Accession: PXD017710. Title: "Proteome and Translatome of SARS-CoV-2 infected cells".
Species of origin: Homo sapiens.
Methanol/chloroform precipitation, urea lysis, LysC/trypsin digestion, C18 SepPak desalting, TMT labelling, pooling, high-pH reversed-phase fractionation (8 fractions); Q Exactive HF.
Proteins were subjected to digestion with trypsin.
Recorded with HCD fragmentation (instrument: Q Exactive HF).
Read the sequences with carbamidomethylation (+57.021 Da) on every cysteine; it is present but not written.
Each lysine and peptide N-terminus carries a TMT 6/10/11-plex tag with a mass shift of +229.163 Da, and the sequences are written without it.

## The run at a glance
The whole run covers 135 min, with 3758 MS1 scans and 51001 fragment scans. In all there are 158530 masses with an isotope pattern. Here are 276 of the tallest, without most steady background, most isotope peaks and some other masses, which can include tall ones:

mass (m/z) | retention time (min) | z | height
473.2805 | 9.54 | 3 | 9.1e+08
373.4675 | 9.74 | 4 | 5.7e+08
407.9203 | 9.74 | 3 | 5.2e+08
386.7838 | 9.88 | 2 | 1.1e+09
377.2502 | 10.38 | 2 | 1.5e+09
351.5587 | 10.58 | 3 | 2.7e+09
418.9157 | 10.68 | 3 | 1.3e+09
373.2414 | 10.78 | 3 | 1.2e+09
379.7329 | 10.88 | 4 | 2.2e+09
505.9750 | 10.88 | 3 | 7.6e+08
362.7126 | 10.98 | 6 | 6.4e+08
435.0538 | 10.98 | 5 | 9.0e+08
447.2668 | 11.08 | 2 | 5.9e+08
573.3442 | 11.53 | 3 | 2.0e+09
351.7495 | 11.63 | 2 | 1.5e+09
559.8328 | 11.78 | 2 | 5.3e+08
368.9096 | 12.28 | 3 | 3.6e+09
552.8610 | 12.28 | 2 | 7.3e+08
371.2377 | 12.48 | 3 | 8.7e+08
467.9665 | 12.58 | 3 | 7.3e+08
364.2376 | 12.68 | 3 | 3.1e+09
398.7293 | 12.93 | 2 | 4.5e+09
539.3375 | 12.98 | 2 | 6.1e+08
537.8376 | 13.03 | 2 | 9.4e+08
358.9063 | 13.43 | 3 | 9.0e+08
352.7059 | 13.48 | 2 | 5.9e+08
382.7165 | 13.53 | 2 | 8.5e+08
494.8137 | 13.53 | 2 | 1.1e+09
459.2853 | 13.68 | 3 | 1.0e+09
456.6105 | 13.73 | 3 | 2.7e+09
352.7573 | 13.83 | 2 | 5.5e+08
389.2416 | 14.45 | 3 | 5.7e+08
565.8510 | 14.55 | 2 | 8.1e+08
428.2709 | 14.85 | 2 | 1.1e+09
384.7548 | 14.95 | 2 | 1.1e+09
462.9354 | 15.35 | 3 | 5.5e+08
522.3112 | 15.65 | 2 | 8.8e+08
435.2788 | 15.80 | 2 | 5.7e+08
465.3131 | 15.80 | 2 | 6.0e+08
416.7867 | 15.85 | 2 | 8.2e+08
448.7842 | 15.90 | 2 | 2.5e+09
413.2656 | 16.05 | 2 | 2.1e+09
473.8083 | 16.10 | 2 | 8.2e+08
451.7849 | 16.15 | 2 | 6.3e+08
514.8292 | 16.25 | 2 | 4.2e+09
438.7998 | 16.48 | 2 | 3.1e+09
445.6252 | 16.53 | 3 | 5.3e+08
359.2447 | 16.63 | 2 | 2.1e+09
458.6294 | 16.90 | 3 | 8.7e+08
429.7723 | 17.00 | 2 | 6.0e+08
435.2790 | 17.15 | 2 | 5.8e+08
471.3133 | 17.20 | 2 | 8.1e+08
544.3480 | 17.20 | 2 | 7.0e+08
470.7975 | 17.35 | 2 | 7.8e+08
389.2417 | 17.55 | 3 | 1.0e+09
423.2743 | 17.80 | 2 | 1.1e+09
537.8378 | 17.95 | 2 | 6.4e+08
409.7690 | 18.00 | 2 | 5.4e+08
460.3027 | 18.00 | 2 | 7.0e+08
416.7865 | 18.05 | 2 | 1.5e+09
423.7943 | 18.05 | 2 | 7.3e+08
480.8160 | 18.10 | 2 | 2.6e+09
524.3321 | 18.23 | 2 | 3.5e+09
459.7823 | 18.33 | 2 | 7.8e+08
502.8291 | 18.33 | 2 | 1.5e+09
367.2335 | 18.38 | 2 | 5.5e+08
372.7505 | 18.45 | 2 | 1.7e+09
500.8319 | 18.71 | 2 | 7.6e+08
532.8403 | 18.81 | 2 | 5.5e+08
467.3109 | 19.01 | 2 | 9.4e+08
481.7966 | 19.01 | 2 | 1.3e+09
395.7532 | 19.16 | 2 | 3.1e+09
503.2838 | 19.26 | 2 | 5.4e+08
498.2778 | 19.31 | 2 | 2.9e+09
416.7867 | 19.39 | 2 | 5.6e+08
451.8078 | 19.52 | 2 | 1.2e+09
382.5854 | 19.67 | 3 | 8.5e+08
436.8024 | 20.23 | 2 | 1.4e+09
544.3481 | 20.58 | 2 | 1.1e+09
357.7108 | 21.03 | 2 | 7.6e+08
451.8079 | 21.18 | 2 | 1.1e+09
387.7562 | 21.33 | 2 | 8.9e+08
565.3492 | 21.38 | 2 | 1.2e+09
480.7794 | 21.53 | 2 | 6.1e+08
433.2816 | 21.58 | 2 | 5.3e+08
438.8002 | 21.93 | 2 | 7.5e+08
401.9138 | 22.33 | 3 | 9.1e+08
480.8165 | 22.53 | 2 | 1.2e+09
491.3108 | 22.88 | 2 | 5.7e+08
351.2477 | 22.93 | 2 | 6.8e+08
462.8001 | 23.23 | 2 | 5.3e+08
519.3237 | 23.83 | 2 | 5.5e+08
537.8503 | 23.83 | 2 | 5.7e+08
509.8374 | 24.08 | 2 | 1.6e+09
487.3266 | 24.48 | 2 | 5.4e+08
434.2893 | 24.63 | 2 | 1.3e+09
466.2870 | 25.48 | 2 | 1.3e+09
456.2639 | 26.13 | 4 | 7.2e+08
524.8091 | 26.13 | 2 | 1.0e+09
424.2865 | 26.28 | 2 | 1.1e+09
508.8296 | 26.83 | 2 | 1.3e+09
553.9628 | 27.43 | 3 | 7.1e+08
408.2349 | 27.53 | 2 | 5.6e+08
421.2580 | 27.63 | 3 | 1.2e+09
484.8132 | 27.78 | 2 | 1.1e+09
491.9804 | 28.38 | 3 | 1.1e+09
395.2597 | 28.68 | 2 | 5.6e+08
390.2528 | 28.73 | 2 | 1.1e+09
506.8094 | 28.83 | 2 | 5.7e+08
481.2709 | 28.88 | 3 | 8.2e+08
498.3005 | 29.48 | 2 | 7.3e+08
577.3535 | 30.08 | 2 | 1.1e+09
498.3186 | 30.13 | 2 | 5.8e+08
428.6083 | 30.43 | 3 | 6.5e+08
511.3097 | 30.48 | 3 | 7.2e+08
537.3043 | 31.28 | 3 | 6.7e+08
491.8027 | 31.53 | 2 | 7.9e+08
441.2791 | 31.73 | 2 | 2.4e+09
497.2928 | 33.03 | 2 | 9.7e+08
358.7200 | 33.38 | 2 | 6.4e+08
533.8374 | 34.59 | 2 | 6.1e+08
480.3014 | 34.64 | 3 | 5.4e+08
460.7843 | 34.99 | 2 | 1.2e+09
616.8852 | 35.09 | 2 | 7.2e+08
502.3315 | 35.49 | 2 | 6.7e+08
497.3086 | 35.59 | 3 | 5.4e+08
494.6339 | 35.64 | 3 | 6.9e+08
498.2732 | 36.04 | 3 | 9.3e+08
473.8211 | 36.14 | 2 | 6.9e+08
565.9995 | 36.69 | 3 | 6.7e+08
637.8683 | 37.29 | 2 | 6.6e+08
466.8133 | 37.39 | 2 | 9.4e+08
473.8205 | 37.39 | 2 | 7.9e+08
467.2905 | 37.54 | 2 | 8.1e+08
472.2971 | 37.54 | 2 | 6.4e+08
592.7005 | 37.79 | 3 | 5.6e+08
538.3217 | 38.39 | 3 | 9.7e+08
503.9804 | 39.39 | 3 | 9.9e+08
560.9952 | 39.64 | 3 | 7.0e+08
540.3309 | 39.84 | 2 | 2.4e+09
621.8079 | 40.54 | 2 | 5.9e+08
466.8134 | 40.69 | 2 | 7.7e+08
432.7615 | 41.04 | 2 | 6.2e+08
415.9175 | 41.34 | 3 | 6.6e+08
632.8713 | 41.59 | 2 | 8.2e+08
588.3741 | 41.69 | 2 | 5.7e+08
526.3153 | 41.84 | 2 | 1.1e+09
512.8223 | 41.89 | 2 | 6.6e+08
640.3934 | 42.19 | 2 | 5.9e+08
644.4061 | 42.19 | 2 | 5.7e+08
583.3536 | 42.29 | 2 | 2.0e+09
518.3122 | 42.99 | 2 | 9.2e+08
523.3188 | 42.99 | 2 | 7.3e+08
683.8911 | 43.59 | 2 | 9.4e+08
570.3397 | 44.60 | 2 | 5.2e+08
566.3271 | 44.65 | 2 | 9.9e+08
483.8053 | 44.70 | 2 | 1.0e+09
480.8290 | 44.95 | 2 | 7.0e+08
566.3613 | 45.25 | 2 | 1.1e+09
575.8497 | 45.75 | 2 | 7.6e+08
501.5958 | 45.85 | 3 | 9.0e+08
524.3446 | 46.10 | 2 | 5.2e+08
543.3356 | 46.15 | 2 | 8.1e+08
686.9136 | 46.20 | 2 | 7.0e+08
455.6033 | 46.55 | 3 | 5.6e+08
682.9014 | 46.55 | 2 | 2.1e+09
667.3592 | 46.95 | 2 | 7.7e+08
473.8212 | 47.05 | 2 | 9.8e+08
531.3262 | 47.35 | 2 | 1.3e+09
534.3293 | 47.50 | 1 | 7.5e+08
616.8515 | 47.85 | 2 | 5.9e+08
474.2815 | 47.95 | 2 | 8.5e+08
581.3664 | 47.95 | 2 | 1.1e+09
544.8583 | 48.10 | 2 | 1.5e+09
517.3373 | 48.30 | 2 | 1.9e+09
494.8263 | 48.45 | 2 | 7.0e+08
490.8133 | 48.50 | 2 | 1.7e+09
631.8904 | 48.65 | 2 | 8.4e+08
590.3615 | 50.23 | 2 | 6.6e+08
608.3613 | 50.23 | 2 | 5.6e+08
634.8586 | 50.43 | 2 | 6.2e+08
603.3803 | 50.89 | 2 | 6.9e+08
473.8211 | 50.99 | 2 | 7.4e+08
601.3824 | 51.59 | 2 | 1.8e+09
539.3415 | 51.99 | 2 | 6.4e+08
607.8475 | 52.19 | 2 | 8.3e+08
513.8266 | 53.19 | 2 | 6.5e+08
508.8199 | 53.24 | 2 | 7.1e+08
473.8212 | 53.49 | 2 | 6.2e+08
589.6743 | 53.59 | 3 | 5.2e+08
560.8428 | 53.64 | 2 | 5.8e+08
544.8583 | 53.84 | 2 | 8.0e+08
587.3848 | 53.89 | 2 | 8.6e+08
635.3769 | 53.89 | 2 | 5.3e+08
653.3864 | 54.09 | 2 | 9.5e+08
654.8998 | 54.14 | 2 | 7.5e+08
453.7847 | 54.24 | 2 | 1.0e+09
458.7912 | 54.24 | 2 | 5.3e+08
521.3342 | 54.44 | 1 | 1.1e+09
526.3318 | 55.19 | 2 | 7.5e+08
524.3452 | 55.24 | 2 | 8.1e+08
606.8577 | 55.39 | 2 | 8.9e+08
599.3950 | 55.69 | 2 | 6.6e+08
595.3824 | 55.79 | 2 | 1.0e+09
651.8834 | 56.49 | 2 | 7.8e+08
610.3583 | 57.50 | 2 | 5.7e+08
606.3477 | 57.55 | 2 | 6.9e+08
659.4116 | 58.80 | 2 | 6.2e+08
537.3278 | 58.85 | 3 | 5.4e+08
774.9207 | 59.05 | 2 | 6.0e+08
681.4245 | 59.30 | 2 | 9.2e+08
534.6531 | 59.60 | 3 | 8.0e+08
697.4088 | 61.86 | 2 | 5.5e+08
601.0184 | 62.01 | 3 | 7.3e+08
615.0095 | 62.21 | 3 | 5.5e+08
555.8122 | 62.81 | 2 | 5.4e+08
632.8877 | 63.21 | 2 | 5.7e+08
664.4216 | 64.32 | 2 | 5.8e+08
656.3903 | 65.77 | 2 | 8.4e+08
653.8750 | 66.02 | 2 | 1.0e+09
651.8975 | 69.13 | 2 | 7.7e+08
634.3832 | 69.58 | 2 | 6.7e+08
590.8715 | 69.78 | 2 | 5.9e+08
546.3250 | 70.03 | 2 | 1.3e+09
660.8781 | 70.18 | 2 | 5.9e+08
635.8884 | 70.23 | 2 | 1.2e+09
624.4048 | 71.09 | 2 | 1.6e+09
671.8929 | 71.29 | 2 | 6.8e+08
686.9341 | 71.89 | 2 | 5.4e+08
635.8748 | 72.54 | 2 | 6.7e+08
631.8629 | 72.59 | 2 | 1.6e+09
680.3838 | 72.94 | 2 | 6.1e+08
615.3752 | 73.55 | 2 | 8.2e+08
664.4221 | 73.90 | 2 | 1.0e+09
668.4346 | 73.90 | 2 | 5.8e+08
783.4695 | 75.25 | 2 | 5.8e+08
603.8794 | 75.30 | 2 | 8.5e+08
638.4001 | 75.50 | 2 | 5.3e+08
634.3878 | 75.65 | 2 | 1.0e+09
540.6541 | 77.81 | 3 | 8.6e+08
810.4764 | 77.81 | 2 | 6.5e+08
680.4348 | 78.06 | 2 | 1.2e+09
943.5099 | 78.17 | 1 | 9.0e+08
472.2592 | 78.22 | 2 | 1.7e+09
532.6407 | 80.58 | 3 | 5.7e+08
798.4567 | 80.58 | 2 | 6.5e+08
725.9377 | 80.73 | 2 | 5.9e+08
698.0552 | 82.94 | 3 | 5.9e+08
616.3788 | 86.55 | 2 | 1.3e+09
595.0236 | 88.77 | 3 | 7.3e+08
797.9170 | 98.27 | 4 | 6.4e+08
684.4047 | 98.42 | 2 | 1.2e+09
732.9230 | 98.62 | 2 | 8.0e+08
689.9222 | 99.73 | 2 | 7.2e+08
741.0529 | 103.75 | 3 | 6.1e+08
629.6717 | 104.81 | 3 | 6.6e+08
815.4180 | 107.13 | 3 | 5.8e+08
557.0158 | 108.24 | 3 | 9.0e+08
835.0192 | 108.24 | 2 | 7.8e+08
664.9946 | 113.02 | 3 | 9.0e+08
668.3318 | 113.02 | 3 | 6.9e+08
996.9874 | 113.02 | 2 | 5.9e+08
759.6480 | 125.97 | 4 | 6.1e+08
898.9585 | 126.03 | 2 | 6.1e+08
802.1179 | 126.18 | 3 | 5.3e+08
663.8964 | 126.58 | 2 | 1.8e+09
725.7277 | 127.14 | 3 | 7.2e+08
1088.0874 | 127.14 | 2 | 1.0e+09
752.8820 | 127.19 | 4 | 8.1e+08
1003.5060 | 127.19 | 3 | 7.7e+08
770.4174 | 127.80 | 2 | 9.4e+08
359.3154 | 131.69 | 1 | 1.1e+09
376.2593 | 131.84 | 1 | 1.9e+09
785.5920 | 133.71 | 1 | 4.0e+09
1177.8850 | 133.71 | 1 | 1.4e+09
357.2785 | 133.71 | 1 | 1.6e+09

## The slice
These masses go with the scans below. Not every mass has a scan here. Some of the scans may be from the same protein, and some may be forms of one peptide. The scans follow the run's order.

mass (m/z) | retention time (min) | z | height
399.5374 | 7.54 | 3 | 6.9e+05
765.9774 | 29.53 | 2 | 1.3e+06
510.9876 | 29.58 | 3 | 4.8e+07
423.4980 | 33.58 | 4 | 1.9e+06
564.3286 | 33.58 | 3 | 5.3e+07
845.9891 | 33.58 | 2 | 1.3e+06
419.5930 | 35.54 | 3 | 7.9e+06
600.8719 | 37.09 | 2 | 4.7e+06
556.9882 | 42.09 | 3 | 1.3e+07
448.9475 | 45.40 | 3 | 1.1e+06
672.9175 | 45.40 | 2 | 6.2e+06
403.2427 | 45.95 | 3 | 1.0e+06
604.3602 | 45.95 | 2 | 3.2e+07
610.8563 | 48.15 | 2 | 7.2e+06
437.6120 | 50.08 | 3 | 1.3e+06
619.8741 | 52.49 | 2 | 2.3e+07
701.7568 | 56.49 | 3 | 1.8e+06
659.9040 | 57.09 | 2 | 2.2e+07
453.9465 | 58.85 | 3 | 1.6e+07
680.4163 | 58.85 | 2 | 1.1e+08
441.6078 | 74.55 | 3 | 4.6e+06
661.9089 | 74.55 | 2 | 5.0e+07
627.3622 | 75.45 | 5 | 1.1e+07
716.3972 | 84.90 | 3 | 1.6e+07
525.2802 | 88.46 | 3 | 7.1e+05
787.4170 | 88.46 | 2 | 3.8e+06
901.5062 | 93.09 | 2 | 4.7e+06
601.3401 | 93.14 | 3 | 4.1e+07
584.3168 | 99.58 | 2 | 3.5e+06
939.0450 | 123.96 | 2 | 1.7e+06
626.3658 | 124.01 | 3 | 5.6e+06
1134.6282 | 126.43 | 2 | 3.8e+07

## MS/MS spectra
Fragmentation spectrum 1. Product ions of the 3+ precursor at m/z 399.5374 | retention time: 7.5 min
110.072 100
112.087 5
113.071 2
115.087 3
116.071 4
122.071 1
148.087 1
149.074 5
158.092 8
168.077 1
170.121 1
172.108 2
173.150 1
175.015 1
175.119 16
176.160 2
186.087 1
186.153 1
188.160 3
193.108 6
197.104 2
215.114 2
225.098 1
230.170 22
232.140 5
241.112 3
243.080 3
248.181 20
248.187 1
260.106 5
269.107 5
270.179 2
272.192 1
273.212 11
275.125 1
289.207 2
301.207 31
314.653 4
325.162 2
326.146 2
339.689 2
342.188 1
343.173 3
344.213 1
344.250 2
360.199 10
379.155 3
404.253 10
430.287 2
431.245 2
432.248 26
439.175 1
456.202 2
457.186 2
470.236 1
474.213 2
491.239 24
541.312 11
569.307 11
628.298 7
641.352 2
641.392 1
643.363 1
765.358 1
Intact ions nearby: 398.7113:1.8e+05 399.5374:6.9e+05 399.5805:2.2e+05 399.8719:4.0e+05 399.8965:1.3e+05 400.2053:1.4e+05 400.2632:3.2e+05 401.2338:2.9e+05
Fragment annotation: imm. H = 110.072; imm. R-NH3 = 112.087; y1-NH3 = 158.092; y1 = 175.119; int. QG = 186.087; y2-NH3 = 215.114; whole tag = 230.170; y2 = 232.140; int. MH-CO = 241.112; int. MQ = 260.106; int. MH = 269.107; a1 = 273.212; int. HH = 275.125; b1 = 301.207; y5 2+ = 314.653; y3-H2O = 342.188; y3-NH3 = 343.173; y3 = 360.199; a2 = 404.253; b2 = 432.248; y4-NH3 = 474.213; y4 = 491.239; a3 = 541.312; b3 = 569.307; y5 = 628.298; y6 = 765.358
Sequence: AMHHMQGR - 0.99
From: Ankyrin repeat and BTB/POZ domain-containing protein 2 (ABTB2, Q8N961)

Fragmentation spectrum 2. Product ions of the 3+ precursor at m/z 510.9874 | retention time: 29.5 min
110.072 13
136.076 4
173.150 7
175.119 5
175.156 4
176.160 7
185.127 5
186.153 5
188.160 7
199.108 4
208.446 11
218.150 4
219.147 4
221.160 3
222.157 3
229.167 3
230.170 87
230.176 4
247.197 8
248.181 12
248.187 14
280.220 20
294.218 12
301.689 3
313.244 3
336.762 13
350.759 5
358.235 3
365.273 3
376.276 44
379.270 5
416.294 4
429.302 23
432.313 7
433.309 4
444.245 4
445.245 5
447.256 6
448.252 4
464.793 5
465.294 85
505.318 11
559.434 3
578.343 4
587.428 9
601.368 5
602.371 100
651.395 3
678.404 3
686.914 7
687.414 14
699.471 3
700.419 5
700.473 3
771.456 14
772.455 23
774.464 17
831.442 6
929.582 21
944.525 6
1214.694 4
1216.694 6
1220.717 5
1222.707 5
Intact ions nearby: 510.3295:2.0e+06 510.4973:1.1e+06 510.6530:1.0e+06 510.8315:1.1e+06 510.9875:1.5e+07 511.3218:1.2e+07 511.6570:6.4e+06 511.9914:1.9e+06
Fragment annotation: whole tag = 230.170; b1 2+ = 294.218; y3 2+ = 301.689; b2 2+ = 350.759; y1 = 376.276; b3 2+ = 379.270; b5 2+ = 465.294; y2 = 505.318; a1 = 559.434; b7 2+ = 578.343; b1 = 587.428; y3 = 602.371; y6 = 831.442; b5 = 929.582; y7 = 944.525
Sequence: KLGGDPEK - 0.99
From: Cytoplasmic aconitate hydratase (ACO1, P21399)

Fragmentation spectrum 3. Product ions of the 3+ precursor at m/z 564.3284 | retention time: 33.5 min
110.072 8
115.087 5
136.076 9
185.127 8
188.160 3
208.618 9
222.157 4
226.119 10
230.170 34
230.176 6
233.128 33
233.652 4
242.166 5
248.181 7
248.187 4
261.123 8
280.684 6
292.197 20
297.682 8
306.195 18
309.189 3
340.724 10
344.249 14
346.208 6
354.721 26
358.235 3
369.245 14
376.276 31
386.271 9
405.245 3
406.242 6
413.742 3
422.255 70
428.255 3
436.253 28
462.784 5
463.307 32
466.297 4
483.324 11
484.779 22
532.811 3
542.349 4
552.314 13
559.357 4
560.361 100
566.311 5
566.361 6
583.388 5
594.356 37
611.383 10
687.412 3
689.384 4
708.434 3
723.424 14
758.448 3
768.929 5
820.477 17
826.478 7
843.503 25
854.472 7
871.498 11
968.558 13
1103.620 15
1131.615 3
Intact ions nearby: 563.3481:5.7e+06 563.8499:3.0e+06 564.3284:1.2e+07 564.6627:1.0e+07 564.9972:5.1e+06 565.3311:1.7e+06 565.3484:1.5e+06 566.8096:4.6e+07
Fragment annotation: imm. Y = 136.076; int. PQ = 226.119; whole tag = 230.170; int. PY-CO = 233.128; b2-NH3 2+ = 233.652; b2 2+ = 242.166; int. PY = 261.123; y3 2+ = 280.684; b3-NH3 2+ = 297.682; b3 2+ = 306.195; b4-NH3 2+ = 346.208; b4 2+ = 354.721; y1 = 376.276; b1 = 386.271; b5 2+ = 436.253; y2 = 463.307; b2-NH3 = 466.297; b2 = 483.324; b6 2+ = 484.779; y3-H2O = 542.349; y3 = 560.361; b7 2+ = 566.311; a3 = 583.388; b3-NH3 = 594.356; b3 = 611.383; b4 = 708.434; y4 = 723.424; y5 = 820.477; a5 = 843.503; b5-NH3 = 854.472; b5 = 871.498; b6 = 968.558; a7 = 1103.620; b7 = 1131.615
Sequence: RPQPYPYPSK - 0.99
From: Thioredoxin-related transmembrane protein 1 (TMX1, Q9H3N1)

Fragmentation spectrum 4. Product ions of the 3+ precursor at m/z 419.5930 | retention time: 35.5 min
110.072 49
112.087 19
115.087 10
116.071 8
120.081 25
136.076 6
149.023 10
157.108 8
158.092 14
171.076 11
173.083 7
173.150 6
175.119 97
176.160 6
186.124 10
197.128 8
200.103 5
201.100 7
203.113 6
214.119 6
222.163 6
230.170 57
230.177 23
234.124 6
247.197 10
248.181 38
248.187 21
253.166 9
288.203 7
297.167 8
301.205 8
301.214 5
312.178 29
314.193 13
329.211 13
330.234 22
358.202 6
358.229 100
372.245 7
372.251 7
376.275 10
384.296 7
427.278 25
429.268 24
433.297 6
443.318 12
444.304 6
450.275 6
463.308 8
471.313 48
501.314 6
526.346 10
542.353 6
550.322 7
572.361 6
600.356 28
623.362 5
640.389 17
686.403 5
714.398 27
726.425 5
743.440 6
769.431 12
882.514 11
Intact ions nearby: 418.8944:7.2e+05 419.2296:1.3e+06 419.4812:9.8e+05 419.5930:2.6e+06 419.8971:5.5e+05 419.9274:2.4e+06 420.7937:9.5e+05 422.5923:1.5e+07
Fragment annotation: imm. R-NH3 = 112.087; y1-H2O = 157.108; y1-NH3 = 158.092; y1 = 175.119; int. NV-CO = 186.124; int. NV = 214.119; whole tag = 230.170; y2-NH3 = 314.193; y5 2+ = 329.211; a1 = 330.234; b1 = 358.229; y3-NH3 = 427.278; a2 = 443.318; y3 = 444.304; y7 2+ = 450.275; b2 = 471.313; y4-NH3 = 526.346; a3 = 572.361; b3 = 600.356; y5-NH3 = 640.389; a4 = 686.403; b4 = 714.398; y6-NH3 = 769.431; y7-NH3 = 882.514
Sequence: QIENVLRR - 0.99
From: Eukaryotic translation initiation factor 2 subunit 2 (EIF2S2, P20042)

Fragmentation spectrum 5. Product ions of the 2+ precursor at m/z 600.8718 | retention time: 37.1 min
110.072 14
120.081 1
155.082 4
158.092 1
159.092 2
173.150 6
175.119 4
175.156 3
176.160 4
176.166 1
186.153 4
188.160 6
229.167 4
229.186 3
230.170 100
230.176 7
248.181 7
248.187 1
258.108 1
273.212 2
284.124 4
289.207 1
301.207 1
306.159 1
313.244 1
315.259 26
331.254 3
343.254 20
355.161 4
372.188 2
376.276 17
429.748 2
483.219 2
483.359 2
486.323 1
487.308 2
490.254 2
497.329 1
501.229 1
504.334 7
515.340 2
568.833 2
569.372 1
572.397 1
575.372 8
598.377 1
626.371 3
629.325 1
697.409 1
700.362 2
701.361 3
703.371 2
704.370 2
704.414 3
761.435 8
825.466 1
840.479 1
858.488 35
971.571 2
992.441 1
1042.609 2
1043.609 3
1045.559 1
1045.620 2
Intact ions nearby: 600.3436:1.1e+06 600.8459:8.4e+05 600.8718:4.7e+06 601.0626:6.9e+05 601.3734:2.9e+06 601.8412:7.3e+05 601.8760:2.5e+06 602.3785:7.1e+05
Fragment annotation: whole tag = 230.170; int. GEA = 258.108; int. PGE = 284.124; a1 = 315.259; b1 = 343.254; int. PGEA = 355.161; y1 = 376.276; y6 2+ = 429.748; int. PGEAQ = 483.219; y2-H2O = 486.323; y2-NH3 = 487.308; b3 = 497.329; y2 = 504.334; y3 = 575.372; a4 = 598.377; b4 = 626.371; b5 = 697.409; y4 = 704.414; y5 = 761.435; b6 = 825.466; y6-H2O = 840.479; y6 = 858.488
Sequence: LPGEAQK - 0.99
From: Brefeldin A-inhibited guanine nucleotide-exchange protein 1 (ARFGEF1, Q9Y6D6) (or a close relative)

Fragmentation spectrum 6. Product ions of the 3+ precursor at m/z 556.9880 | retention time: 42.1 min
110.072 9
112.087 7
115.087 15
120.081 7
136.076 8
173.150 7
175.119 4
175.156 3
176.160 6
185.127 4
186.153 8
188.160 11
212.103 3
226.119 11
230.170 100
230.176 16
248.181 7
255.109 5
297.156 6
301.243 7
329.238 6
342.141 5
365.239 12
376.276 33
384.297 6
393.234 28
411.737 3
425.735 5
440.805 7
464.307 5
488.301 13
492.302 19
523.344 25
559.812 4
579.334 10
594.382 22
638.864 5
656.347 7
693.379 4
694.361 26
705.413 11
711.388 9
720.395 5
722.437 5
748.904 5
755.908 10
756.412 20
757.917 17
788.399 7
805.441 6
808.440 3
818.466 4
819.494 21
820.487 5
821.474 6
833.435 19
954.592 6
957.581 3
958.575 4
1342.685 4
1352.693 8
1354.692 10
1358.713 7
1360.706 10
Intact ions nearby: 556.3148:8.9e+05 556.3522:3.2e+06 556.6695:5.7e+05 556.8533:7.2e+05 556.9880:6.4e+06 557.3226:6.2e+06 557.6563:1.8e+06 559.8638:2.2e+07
Fragment annotation: imm. R-NH3 = 112.087; imm. F = 120.081; imm. Y = 136.076; int. PQ = 226.119; whole tag = 230.170; int. PQA = 297.156; a1 = 365.239; y1 = 376.276; b1 = 393.234; b5 2+ = 425.735; a2 = 464.307; y6 2+ = 488.301; b2 = 492.302; y2 = 523.344; b3 = 579.334; y3 = 594.382; y9 2+ = 638.864; b4 = 694.361; y4-NH3 = 705.413; y4 = 722.437; y5 = 819.494; b5-NH3 = 833.435; y6-NH3 = 958.575
Sequence: YVSDRPQAFK - 0.99
From: Brefeldin A-inhibited guanine nucleotide-exchange protein 1 (ARFGEF1, Q9Y6D6)

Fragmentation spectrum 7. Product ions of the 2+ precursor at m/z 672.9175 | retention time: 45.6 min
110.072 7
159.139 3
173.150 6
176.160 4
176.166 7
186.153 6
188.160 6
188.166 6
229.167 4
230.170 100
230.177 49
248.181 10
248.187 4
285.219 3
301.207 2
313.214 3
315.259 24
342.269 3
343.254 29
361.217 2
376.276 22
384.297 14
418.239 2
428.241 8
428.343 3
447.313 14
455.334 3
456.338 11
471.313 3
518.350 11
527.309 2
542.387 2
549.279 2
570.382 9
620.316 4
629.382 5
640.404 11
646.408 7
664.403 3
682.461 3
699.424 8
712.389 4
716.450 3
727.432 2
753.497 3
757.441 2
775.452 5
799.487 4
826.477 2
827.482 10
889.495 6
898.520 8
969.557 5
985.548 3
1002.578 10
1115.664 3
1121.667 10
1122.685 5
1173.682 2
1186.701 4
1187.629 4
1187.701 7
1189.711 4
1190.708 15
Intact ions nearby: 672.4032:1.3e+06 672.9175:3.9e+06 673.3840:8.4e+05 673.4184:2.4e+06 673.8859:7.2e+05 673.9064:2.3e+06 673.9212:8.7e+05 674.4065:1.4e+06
Fragment annotation: whole tag = 230.170; a1 = 315.259; b1 = 343.254; y1 = 376.276; a2 = 428.343; y2 = 447.313; b2 = 456.338; y3 = 518.350; a3 = 542.387; b3 = 570.382; y4-NH3 = 629.382; y4 = 646.408; prec-NH3 2+ = 664.403; b4 = 699.424; y5-H2O = 757.441; y5 = 775.452; a5 = 799.487; b5 = 827.482; y6 = 889.495; b6 = 898.520; b7 = 969.557; y7-NH3 = 985.548; y7 = 1002.578
Sequence: ILNEQAAK - 0.99
From: DNA mismatch repair protein Msh3 (MSH3, P20585)

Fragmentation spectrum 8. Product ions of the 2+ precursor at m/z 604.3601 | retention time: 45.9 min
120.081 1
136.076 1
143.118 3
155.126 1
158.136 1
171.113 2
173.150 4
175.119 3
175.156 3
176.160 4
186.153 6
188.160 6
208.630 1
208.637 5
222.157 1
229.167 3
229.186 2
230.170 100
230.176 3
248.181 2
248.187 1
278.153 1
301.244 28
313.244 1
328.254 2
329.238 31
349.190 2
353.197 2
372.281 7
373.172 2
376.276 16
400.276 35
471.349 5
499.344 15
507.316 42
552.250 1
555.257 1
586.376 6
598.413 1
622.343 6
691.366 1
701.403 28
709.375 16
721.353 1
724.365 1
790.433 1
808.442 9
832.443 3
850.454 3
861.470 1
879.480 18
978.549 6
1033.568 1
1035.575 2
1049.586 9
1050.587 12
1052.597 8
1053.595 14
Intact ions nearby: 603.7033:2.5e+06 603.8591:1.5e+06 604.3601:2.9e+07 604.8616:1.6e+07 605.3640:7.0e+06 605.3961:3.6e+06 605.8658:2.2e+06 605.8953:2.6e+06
Fragment annotation: int. AV-CO = 143.118; int. AV = 171.113; whole tag = 230.170; a1 = 301.244; b1 = 329.238; a2 = 372.281; int. AVSD = 373.172; y1 = 376.276; b2 = 400.276; a3 = 471.349; b3 = 499.344; y2 = 507.316; b4 = 586.376; y3 = 622.343; y4-H2O = 691.366; b5 = 701.403; y4 = 709.375; y5-H2O = 790.433; y5 = 808.442; b6 = 832.443; y6-H2O = 861.470; y6 = 879.480
Sequence: VAVSDMK - 0.99
From: Cytoplasmic aconitate hydratase (ACO1, P21399)

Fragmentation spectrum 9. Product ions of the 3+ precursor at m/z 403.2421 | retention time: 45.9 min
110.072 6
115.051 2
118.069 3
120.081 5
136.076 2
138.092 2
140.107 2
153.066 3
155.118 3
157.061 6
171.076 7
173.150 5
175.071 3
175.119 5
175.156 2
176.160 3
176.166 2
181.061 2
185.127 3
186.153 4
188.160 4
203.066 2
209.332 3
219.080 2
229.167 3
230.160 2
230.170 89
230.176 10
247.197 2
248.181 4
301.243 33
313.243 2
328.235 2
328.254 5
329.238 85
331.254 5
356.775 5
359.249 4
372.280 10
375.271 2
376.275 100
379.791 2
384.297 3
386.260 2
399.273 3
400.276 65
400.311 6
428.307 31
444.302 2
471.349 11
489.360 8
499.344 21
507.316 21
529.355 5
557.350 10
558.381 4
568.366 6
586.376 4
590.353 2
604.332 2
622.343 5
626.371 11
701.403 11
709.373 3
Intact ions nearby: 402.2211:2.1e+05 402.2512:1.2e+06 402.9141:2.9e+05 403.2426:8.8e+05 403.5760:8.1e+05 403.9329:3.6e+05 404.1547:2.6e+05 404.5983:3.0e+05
The same neutral mass as scan 8, at another charge and at about the same time. The peaks in common include that scan's b2, b3, b4, b5, y1, y2, y3 and y4.
Fragment annotation: int. SD-CO = 175.071; int. SD = 203.066; whole tag = 230.170; a1 = 301.243; b1 = 329.238; y1-NH3 = 359.249; a2 = 372.280; y1 = 376.275; b2 = 400.276; a3 = 471.349; b3 = 499.344; y2 = 507.316; a4 = 558.381; b4-H2O = 568.366; b4 = 586.376; y3-H2O = 604.332; y3 = 622.343; b5 = 701.403; y4 = 709.373
Sequence: VAVSDMK - 0.99
From: Cytoplasmic aconitate hydratase (ACO1, P21399)

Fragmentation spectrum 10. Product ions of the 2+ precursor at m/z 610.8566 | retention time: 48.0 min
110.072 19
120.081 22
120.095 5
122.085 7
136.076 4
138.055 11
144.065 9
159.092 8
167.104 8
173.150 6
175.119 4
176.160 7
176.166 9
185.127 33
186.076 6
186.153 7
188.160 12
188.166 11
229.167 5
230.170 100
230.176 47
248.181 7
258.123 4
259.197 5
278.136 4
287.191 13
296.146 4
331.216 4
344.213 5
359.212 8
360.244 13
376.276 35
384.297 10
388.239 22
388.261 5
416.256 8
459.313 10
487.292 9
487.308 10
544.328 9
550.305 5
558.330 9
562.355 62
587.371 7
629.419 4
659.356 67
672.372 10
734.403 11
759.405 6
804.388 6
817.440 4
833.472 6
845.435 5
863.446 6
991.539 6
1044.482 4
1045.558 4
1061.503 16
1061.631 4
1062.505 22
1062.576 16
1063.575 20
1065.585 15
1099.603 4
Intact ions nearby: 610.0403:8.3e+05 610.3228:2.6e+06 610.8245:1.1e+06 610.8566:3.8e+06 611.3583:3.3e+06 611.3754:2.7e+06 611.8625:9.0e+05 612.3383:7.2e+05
Fragment annotation: imm. W = 159.092; whole tag = 230.170; a1 = 259.197; b1 = 287.191; a2 = 360.244; y1 = 376.276; b2 = 388.239; a3 = 459.313; b3 = 487.308; b4 = 544.328; y2 = 562.355; b5 = 659.356; y4 = 734.403; a6 = 817.440; y5 = 833.472; b6 = 845.435
Sequence: GTVGDWK - 0.99
From: Sulfotransferase 1C2 (SULT1C2, O00338)

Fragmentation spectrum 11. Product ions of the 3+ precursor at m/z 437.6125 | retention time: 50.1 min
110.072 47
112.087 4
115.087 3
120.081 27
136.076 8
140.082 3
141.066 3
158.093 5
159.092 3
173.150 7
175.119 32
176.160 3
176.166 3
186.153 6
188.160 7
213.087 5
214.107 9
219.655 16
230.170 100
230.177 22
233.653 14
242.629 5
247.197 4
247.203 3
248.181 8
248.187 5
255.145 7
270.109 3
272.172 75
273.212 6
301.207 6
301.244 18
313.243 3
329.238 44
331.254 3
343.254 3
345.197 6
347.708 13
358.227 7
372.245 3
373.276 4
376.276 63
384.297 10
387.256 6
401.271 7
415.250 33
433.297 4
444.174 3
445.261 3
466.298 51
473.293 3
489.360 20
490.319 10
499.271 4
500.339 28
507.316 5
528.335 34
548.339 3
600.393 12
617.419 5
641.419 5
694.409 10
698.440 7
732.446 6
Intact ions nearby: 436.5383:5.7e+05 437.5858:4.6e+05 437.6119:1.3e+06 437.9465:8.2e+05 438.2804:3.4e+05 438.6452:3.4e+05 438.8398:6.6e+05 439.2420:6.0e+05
Fragment annotation: imm. H = 110.072; whole tag = 230.170; b2 2+ = 233.653; a1 = 301.244; b1 = 329.238; b4 2+ = 347.708; y1 = 376.276; b2 = 466.298; y2 = 489.360; y3-NH3 = 600.393; y3 = 617.419; b4 = 694.409; y4 = 732.446
Sequence: VHLDQLK - 0.99
From: Sorting nexin-25 (SNX25, Q9H3E2)

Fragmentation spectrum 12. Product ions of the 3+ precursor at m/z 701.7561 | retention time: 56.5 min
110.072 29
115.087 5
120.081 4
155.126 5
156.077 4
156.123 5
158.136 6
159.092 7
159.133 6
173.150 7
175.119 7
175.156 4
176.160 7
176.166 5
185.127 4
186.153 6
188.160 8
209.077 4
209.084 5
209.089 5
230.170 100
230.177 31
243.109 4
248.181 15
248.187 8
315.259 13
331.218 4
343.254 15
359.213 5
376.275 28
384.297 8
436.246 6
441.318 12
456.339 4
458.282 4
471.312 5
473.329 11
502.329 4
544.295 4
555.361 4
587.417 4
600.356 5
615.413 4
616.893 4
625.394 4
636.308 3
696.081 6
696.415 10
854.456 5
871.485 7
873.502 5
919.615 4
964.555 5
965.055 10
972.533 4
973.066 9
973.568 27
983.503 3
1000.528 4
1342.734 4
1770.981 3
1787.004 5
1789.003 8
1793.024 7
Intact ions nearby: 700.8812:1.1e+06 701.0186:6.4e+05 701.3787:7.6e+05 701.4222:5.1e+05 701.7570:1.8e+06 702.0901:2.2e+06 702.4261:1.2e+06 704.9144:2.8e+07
Fragment annotation: imm. W = 159.092; whole tag = 230.170; a1 = 315.259; b1 = 343.254; y1 = 376.275; b5 2+ = 436.246; b2 = 471.312; b3 = 600.356; y6 2+ = 616.893; prec-NH3 3+ = 696.081; prec-NH3 3+ iso1 = 696.415; b5-NH3 = 854.456; b5 = 871.485; y3 = 919.615; a6 = 972.533; b6-NH3 = 983.503; b6 = 1000.528
Sequence: IQERDELAWKK - 0.99
From: Alpha-2-macroglobulin receptor-associated protein (LRPAP1, P30533)

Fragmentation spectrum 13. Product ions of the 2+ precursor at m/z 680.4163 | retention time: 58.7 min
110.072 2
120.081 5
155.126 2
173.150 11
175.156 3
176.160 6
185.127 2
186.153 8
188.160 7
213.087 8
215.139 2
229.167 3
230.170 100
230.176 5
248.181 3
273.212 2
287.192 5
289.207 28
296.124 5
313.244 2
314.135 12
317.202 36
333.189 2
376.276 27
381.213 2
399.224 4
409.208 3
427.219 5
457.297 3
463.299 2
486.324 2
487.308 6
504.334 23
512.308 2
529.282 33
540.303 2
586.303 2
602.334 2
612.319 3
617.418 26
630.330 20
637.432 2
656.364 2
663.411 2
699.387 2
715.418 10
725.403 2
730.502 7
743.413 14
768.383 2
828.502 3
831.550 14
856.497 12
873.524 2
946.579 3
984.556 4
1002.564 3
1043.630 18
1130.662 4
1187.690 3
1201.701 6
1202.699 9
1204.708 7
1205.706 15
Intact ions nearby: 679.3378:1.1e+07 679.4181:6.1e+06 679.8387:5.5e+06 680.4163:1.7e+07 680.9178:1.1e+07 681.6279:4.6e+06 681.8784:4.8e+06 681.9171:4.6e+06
Fragment annotation: int. PD = 213.087; int. TI = 215.139; whole tag = 230.170; a1 = 289.207; int. PDT-H2O = 296.124; int. PDT = 314.135; b1 = 317.202; y1 = 376.276; int. PDTI = 427.219; y2-H2O = 486.324; y2-NH3 = 487.308; y2 = 504.334; b3 = 529.282; int. PDTIL = 540.303; a4 = 602.334; b4-H2O = 612.319; y3 = 617.418; b4 = 630.330; a5 = 715.418; b5-H2O = 725.403; y4 = 730.502; b5 = 743.413; a6 = 828.502; y5 = 831.550; b6 = 856.497; y6 = 946.579; b7 = 984.556; y7 = 1043.630
Sequence: SPDTILQK - 0.99
From: Eukaryotic translation initiation factor 2 subunit 2 (EIF2S2, P20042)

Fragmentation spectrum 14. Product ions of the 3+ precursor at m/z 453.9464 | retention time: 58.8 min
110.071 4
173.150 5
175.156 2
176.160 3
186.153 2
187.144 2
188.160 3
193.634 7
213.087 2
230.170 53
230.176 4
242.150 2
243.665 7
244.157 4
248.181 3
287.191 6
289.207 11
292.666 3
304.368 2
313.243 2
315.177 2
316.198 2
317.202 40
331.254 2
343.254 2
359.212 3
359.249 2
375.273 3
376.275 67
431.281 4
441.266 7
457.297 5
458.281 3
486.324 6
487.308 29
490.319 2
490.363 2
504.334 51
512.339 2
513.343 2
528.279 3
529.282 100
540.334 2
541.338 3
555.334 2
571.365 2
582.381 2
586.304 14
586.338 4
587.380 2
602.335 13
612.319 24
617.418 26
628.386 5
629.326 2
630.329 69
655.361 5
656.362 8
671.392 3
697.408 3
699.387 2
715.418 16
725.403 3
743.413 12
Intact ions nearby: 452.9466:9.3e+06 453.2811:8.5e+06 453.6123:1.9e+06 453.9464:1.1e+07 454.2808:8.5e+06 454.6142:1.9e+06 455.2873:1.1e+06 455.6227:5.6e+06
The same neutral mass as scan 13, at another charge and at about the same time. Shared peaks include that scan's b1, b3, b4, b5, y1, y2 and y3.
Fragment annotation: int. PD = 213.087; whole tag = 230.170; int. LQ = 242.150; y2-NH3 2+ = 244.157; a1 = 289.207; y6 3+ = 316.198; b1 = 317.202; y1-NH3 = 359.249; y1 = 376.275; y2-H2O = 486.324; y2-NH3 = 487.308; y2 = 504.334; b3 = 529.282; a4 = 602.335; b4-H2O = 612.319; y3 = 617.418; b4 = 630.329; a5 = 715.418; b5-H2O = 725.403; b5 = 743.413
Sequence: SPDTILQK - 0.99
From: Eukaryotic translation initiation factor 2 subunit 2 (EIF2S2, P20042)

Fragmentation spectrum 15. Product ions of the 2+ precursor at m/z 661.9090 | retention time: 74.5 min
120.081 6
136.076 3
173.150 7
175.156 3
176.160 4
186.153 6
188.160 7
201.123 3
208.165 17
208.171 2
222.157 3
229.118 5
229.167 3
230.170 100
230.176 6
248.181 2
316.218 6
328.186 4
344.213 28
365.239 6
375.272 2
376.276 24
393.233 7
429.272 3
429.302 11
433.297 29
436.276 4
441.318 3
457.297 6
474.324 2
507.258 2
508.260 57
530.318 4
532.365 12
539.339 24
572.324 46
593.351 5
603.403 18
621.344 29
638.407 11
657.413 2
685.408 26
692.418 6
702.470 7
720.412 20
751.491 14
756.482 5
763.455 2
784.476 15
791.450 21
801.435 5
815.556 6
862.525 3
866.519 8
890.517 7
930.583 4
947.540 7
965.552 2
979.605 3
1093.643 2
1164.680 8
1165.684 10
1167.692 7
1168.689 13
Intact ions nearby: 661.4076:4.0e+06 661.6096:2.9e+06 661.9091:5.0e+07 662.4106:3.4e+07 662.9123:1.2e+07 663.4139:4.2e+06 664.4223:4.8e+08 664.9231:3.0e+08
Fragment annotation: imm. Y = 136.076; whole tag = 230.170; int. DLV = 328.186; a1 = 365.239; y1 = 376.276; b1 = 393.233; y2 = 433.297; b2 = 508.260; y3 = 532.365; a3 = 593.351; y4 = 603.403; b3 = 621.344; a4 = 692.418; y5 = 702.470; b4 = 720.412; a5 = 763.455; b5 = 791.450; y6 = 815.556; a6 = 862.525; b6 = 890.517; y7 = 930.583; b7 = 947.540
Sequence: YDLVAVGK - 0.99
From: GPI-anchor transamidase component GPAA1 (GPAA1, O43292)

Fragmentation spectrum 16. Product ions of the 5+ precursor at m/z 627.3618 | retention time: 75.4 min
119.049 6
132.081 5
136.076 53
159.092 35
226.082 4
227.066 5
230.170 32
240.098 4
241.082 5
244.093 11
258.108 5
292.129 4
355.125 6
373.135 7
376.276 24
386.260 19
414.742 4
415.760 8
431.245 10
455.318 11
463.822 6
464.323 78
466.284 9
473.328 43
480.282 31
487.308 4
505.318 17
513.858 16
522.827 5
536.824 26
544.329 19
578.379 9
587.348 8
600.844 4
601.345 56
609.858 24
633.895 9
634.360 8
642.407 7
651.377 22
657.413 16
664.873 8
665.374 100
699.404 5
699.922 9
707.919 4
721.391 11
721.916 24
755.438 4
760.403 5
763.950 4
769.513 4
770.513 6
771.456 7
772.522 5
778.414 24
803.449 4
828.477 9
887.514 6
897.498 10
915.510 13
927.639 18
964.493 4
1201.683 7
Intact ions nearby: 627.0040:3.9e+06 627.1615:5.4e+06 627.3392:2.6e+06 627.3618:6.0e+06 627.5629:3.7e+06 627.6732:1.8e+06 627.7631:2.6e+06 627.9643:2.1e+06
Fragment annotation: imm. Y = 136.076; int. NE-H2O = 226.082; whole tag = 230.170; int. EQ-H2O = 240.098; int. NE = 244.093; int. EQ = 258.108; int. YQ = 292.129; int. NEE-H2O = 355.125; int. NEE = 373.135; y1 = 376.276; b3 2+ = 415.760; y2-H2O = 455.318; y4 2+ = 464.323; y2 = 473.328; b4 2+ = 480.282; y5 2+ = 513.858; b5 2+ = 536.824; y6 2+ = 578.379; b6 2+ = 601.345; y7-NH3 2+ = 633.895; y7 2+ = 642.407; b7 2+ = 665.374; y8 2+ = 699.922; b8 2+ = 721.916; y9-NH3 2+ = 755.438; y9 2+ = 763.950; b9 2+ = 803.449; y4 = 927.639; b6 = 1201.683
Sequence: KNEELEQLYQDQEVPKPK picked at isotope +1 - 0.99
From: Pyridoxine-5'-phosphate oxidase (PNPO, Q9NVS9)

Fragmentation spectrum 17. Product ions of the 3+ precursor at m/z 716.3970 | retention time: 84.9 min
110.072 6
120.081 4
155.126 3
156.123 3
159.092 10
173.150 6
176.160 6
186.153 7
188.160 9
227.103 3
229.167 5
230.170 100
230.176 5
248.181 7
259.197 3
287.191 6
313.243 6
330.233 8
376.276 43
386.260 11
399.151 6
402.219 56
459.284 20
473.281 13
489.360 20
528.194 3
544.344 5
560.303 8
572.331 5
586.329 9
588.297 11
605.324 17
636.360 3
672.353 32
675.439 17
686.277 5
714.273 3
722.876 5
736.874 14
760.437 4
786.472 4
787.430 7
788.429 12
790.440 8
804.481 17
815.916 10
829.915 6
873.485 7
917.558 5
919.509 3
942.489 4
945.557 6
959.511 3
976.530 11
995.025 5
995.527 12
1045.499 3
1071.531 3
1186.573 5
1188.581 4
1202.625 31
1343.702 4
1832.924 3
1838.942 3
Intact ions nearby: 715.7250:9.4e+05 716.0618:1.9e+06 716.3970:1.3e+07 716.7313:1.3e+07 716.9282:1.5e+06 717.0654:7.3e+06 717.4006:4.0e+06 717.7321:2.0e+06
Fragment annotation: imm. W = 159.092; int. PE = 227.103; whole tag = 230.170; a1 = 259.197; b1 = 287.191; y1 = 376.276; int. PEGD = 399.151; b2 = 402.219; b4 2+ = 473.281; y2 = 489.360; int. PEGDE = 528.194; int. WK = 544.344; a3 = 560.303; b6 2+ = 586.329; b3 = 588.297; b8 2+ = 672.353; y3 = 675.439; int. PEGDEW = 714.273; b9 2+ = 736.874; y4-H2O = 786.472; y4 = 804.481; b10 2+ = 829.915; y10 2+ = 873.485; a4 = 917.558; y5 = 919.509; b4 = 945.557; y6-NH3 = 959.511; y6 = 976.530; y8 = 1202.625; b8 = 1343.702
Sequence: GDWKPEGDEWLK - 0.99
From: Trimeric intracellular cation channel type B (TMEM38B, Q9NVV0)

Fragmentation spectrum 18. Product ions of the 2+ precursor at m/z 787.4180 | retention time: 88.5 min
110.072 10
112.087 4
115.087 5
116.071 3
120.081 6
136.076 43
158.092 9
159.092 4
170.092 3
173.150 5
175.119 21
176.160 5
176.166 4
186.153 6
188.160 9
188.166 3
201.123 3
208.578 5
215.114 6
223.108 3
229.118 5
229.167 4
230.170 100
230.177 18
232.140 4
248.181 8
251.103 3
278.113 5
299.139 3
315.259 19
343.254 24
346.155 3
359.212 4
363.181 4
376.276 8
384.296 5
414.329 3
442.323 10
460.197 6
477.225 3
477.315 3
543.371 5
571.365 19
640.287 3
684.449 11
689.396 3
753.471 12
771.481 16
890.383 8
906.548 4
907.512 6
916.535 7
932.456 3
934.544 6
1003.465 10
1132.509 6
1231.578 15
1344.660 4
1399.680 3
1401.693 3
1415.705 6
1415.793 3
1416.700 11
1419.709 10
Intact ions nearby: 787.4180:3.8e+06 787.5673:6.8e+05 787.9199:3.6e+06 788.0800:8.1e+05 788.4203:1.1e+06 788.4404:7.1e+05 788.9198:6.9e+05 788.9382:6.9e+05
Fragment annotation: imm. R-NH3 = 112.087; imm. Y = 136.076; y1-NH3 = 158.092; y1 = 175.119; int. IS = 201.123; y2-NH3 = 215.114; int. SY-CO = 223.108; int. VE = 229.118; whole tag = 230.170; y2 = 232.140; int. SY = 251.103; int. YN = 278.113; a1 = 315.259; b1 = 343.254; y3-NH3 = 346.155; y3 = 363.181; a2 = 414.329; b2 = 442.323; y4-NH3 = 460.197; y4 = 477.225; a3 = 543.371; b3 = 571.365; y5 = 640.287; b4 = 684.449; b5-H2O = 753.471; b5 = 771.481; y7 = 890.383; a6 = 906.548; b6-H2O = 916.535; b6 = 934.544; y8 = 1003.465; y9 = 1132.509; y10 = 1231.578
Sequence: IVEISYYNMGR - 0.99
From: Brefeldin A-inhibited guanine nucleotide-exchange protein 1 (ARFGEF1, Q9Y6D6)

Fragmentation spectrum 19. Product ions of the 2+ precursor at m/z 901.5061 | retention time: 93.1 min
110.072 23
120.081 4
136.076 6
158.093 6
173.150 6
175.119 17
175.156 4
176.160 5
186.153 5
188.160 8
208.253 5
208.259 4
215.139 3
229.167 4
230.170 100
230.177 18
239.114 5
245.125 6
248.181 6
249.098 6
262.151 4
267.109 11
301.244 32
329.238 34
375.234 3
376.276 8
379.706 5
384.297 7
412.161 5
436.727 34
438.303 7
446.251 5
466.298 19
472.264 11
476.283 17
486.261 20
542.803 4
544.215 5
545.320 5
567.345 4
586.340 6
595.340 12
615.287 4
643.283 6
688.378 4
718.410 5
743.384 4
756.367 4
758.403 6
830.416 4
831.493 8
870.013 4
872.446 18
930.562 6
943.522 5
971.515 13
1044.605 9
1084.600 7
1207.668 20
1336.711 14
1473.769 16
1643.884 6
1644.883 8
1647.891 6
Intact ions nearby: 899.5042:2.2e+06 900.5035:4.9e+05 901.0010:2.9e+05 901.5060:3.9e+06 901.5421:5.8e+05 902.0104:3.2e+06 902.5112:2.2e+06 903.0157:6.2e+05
Fragment annotation: imm. H = 110.072; imm. Y = 136.076; y1-NH3 = 158.093; y1 = 175.119; int. TL = 215.139; whole tag = 230.170; int. HE-CO = 239.114; y2-NH3 = 245.125; int. HE-H2O = 249.098; y2 = 262.151; int. HE = 267.109; a1 = 301.244; b1 = 329.238; y3 = 375.234; a2 = 438.303; b2 = 466.298; y4 = 476.283; b6 2+ = 486.261; b7 2+ = 542.803; int. HEYN = 544.215; a3 = 567.345; b3 = 595.340; y6 = 718.410; b4 = 758.403; y7 = 831.493; b5 = 872.446; y8 = 930.562; a6 = 943.522; b6 = 971.515; y9 = 1044.605; b7 = 1084.600; y10 = 1207.668; y11 = 1336.711; y12 = 1473.769
Sequence: VHEYNVLLETLSR - 0.99
From: Alpha-2-macroglobulin receptor-associated protein (LRPAP1, P30533)

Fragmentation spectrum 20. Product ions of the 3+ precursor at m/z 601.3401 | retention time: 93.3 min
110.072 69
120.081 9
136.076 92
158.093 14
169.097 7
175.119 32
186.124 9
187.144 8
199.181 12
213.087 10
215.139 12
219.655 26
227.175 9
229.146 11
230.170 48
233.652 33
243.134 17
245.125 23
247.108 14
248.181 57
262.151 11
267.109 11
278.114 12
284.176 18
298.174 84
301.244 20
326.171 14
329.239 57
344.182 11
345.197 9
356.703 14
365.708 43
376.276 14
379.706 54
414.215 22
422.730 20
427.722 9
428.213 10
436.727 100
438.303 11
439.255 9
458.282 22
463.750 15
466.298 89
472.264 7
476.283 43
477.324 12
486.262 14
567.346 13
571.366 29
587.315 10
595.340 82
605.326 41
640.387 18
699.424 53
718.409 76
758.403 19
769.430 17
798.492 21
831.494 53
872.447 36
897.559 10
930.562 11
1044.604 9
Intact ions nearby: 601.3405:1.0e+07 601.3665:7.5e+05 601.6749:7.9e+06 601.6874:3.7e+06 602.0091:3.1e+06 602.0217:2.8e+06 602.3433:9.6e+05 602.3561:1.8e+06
Same neutral mass as scan 19, in a different charge state and at about the same time. The peaks in common include scan 19's b6 2+, y1, y2, y4, y6, y7, y8 and y9.
Fragment annotation: imm. H = 110.072; imm. Y = 136.076; y1-NH3 = 158.093; y1 = 175.119; int. TL-CO = 187.144; int. LL-CO = 199.181; int. TL = 215.139; int. LL = 227.175; whole tag = 230.170; b2 2+ = 233.652; int. LE = 243.134; y2-NH3 = 245.125; y2 = 262.151; int. HE = 267.109; int. YN = 278.114; b3 2+ = 298.174; a1 = 301.244; int. LET-H2O = 326.171; b1 = 329.239; int. LET = 344.182; b4 2+ = 379.706; b5-H2O 2+ = 427.722; b5-NH3 2+ = 428.213; b5 2+ = 436.727; a2 = 438.303; b2 = 466.298; y4 = 476.283; b6 2+ = 486.262; a3 = 567.346; y5-H2O = 587.315; b3 = 595.340; y5 = 605.326; y6 = 718.409; b4 = 758.403; y7 = 831.494; b5 = 872.447; y8 = 930.562; y9 = 1044.604
Sequence: VHEYNVLLETLSR - 0.99
From: Alpha-2-macroglobulin receptor-associated protein (LRPAP1, P30533)

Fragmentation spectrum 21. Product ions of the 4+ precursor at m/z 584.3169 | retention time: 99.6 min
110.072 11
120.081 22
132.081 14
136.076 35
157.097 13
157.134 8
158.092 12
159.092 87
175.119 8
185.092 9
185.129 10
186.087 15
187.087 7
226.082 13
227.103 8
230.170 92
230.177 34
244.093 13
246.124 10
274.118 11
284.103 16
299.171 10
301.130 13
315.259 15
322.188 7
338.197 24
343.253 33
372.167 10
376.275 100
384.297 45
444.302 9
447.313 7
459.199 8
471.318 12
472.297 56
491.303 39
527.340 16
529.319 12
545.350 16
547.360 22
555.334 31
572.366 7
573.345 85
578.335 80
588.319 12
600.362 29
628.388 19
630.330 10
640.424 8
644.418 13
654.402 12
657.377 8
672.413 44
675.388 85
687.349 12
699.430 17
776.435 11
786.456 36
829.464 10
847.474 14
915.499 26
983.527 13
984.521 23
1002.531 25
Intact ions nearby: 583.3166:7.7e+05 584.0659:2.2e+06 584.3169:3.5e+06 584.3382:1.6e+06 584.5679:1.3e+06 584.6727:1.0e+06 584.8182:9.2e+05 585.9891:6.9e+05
Fragment annotation: int. PS-CO = 157.097; int. AL-CO = 157.134; int. NA-CO = 158.092; imm. W = 159.092; int. PS = 185.092; int. AL = 185.129; int. NA = 186.087; int. NE-H2O = 226.082; whole tag = 230.170; int. NE = 244.093; int. SW-CO = 246.124; int. SW = 274.118; int. NAL = 299.171; int. WN = 301.130; a1 = 315.259; y4 2+ = 338.197; b1 = 343.253; int. WNA = 372.167; y1 = 376.275; a2 = 444.302; int. SWNA = 459.199; b2 = 472.297; y2 = 491.303; a3 = 545.350; b3-H2O = 555.334; b3 = 573.345; y3 = 578.335; a4 = 644.418; b4-H2O = 654.402; y4-H2O = 657.377; b4 = 672.413; y4 = 675.388; y5 = 776.435; b5 = 786.456; y6-H2O = 829.464; y6 = 847.474; b6 = 915.499; b7-H2O = 984.521; b7 = 1002.531
Sequence: IETVNESWNALATPSDK picked at isotope +1 - 0.99
From: Cytoplasmic aconitate hydratase (ACO1, P21399)

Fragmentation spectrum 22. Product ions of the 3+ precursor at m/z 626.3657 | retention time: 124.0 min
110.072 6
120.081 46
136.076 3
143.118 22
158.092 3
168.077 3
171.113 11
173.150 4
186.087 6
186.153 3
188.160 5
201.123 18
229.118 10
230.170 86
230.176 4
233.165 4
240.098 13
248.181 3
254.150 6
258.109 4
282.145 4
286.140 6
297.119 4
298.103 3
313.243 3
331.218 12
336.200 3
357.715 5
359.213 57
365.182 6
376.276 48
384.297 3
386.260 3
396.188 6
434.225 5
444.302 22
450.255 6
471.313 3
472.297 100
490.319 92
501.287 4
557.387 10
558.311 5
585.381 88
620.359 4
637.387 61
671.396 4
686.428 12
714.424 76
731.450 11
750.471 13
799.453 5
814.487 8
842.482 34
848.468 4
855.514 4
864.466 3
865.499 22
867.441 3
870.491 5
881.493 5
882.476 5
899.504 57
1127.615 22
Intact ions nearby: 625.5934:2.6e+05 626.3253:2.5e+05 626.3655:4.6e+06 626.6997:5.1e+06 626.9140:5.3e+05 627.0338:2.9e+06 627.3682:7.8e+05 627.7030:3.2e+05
Fragment annotation: imm. F = 120.081; int. GI-CO = 143.118; int. QG-CO = 158.092; int. GI = 171.113; int. QG = 186.087; int. ID-CO = 201.123; int. ID = 229.118; whole tag = 230.170; int. EQ-H2O = 240.098; int. EQ = 258.109; int. GID = 286.140; a1 = 331.218; b1 = 359.213; y1 = 376.276; a2 = 444.302; b2 = 472.297; y2 = 490.319; a3 = 557.387; b3 = 585.381; prec-H2O 3+ = 620.359; y3 = 637.387; a4 = 686.428; b4 = 714.424; y4 = 750.471; a5 = 814.487; b5 = 842.482; y5-NH3 = 848.468; y5 = 865.499; b6-H2O = 881.493; b6-NH3 = 882.476; b6 = 899.504; b8 = 1127.615
Sequence: EIIEQGIDLFNK - 0.99
From: Brefeldin A-inhibited guanine nucleotide-exchange protein 1 (ARFGEF1, Q9Y6D6)

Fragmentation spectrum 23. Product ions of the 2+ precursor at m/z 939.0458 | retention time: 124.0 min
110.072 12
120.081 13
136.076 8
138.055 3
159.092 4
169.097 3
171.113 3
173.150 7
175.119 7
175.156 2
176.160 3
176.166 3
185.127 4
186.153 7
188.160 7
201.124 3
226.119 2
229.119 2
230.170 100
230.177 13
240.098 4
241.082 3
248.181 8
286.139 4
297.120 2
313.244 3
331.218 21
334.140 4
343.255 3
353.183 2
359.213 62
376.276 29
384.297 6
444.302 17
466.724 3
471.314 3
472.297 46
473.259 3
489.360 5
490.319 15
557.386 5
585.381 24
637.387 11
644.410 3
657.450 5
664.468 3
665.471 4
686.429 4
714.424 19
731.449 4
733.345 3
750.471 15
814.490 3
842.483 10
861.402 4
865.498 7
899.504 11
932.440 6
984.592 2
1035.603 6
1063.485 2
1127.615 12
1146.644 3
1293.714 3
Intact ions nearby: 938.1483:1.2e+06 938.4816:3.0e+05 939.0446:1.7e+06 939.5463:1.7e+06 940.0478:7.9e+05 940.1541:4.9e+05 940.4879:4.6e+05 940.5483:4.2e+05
The same neutral mass as scan 22, in a different charge state and at about the same time. The peaks in common include scan 22's b5, b6, b8, y1, y2, y3, y4 and y5.
Fragment annotation: imm. F = 120.081; int. GI = 171.113; int. ID-CO = 201.124; int. ID = 229.119; whole tag = 230.170; int. GID = 286.139; a1 = 331.218; b1 = 359.213; y1 = 376.276; a2 = 444.302; b2 = 472.297; y2 = 490.319; a3 = 557.386; b3 = 585.381; y3 = 637.387; a4 = 686.429; b4 = 714.424; y4 = 750.471; a5 = 814.490; b5 = 842.483; y5 = 865.498; b6 = 899.504; y7 = 1035.603; b8 = 1127.615; y8-NH3 = 1146.644
Sequence: EIIEQGIDLFNK - 0.99
From: Brefeldin A-inhibited guanine nucleotide-exchange protein 1 (ARFGEF1, Q9Y6D6)

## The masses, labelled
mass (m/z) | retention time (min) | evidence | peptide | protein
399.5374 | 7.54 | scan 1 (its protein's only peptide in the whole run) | AMHHMQGR | ABTB2 (rests on one peptide)
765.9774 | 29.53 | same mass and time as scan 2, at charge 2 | KLGGDPEK | ACO1
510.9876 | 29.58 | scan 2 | KLGGDPEK | ACO1
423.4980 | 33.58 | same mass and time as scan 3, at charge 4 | RPQPYPYPSK | TMX1
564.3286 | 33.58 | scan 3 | RPQPYPYPSK | TMX1
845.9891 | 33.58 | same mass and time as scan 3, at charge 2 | RPQPYPYPSK | TMX1
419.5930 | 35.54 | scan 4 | QIENVLRR | EIF2S2
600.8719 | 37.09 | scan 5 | LPGEAQK | ARFGEF1 (or a close relative)
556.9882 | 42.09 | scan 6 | YVSDRPQAFK | ARFGEF1
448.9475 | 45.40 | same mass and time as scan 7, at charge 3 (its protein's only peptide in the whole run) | ILNEQAAK | MSH3 (rests on one peptide)
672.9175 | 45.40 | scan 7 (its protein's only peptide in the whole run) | ILNEQAAK | MSH3 (rests on one peptide)
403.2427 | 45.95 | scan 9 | VAVSDMK | ACO1
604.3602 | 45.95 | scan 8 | VAVSDMK | ACO1
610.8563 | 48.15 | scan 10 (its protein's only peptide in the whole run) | GTVGDWK | SULT1C2 (rests on one peptide)
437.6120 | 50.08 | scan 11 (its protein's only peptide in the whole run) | VHLDQLK | SNX25 (rests on one peptide)
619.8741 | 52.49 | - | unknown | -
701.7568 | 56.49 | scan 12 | IQERDELAWKK | LRPAP1
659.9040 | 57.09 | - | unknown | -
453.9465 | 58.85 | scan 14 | SPDTILQK | EIF2S2
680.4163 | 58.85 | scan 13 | SPDTILQK | EIF2S2
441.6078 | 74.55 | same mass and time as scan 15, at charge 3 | YDLVAVGK | GPAA1
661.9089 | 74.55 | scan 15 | YDLVAVGK | GPAA1
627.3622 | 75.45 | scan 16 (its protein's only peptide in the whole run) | KNEELEQLYQDQEVPKPK picked at isotope +1 | PNPO (rests on one peptide)
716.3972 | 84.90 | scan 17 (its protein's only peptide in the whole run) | GDWKPEGDEWLK | TMEM38B (rests on one peptide)
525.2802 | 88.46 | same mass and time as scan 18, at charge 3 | IVEISYYNMGR | ARFGEF1
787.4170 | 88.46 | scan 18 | IVEISYYNMGR | ARFGEF1
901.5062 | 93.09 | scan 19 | VHEYNVLLETLSR | LRPAP1
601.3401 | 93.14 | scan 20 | VHEYNVLLETLSR | LRPAP1
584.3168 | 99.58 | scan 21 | IETVNESWNALATPSDK picked at isotope +1 | ACO1
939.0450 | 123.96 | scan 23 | EIIEQGIDLFNK | ARFGEF1
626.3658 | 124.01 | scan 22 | EIIEQGIDLFNK | ARFGEF1
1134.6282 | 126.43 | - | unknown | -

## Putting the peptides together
- Scans 2, 8, 9 and 21: 3 peptides of Cytoplasmic aconitate hydratase (ACO1, P21399). These scans cover residues 106-113, 380-386 and 616-632 of its 889 residues.
- Scans 4, 13 and 14: 2 peptides of Eukaryotic translation initiation factor 2 subunit 2 (EIF2S2, P20042). These scans cover residues 266-273 and 286-293 of its 333 residues.
- Scans 5, 6, 18, 22 and 23: 4 peptides of Brefeldin A-inhibited guanine nucleotide-exchange protein 1 (ARFGEF1, Q9Y6D6). These scans cover residues 700-711, 790-796, 1169-1179 and 1353-1362 of its 1849 residues. 1 of the peptides could also come from a close relative.
- Scans 12, 19 and 20: 2 peptides of Alpha-2-macroglobulin receptor-associated protein (LRPAP1, P30533). These scans cover residues 85-95 and 183-195 of its 357 residues.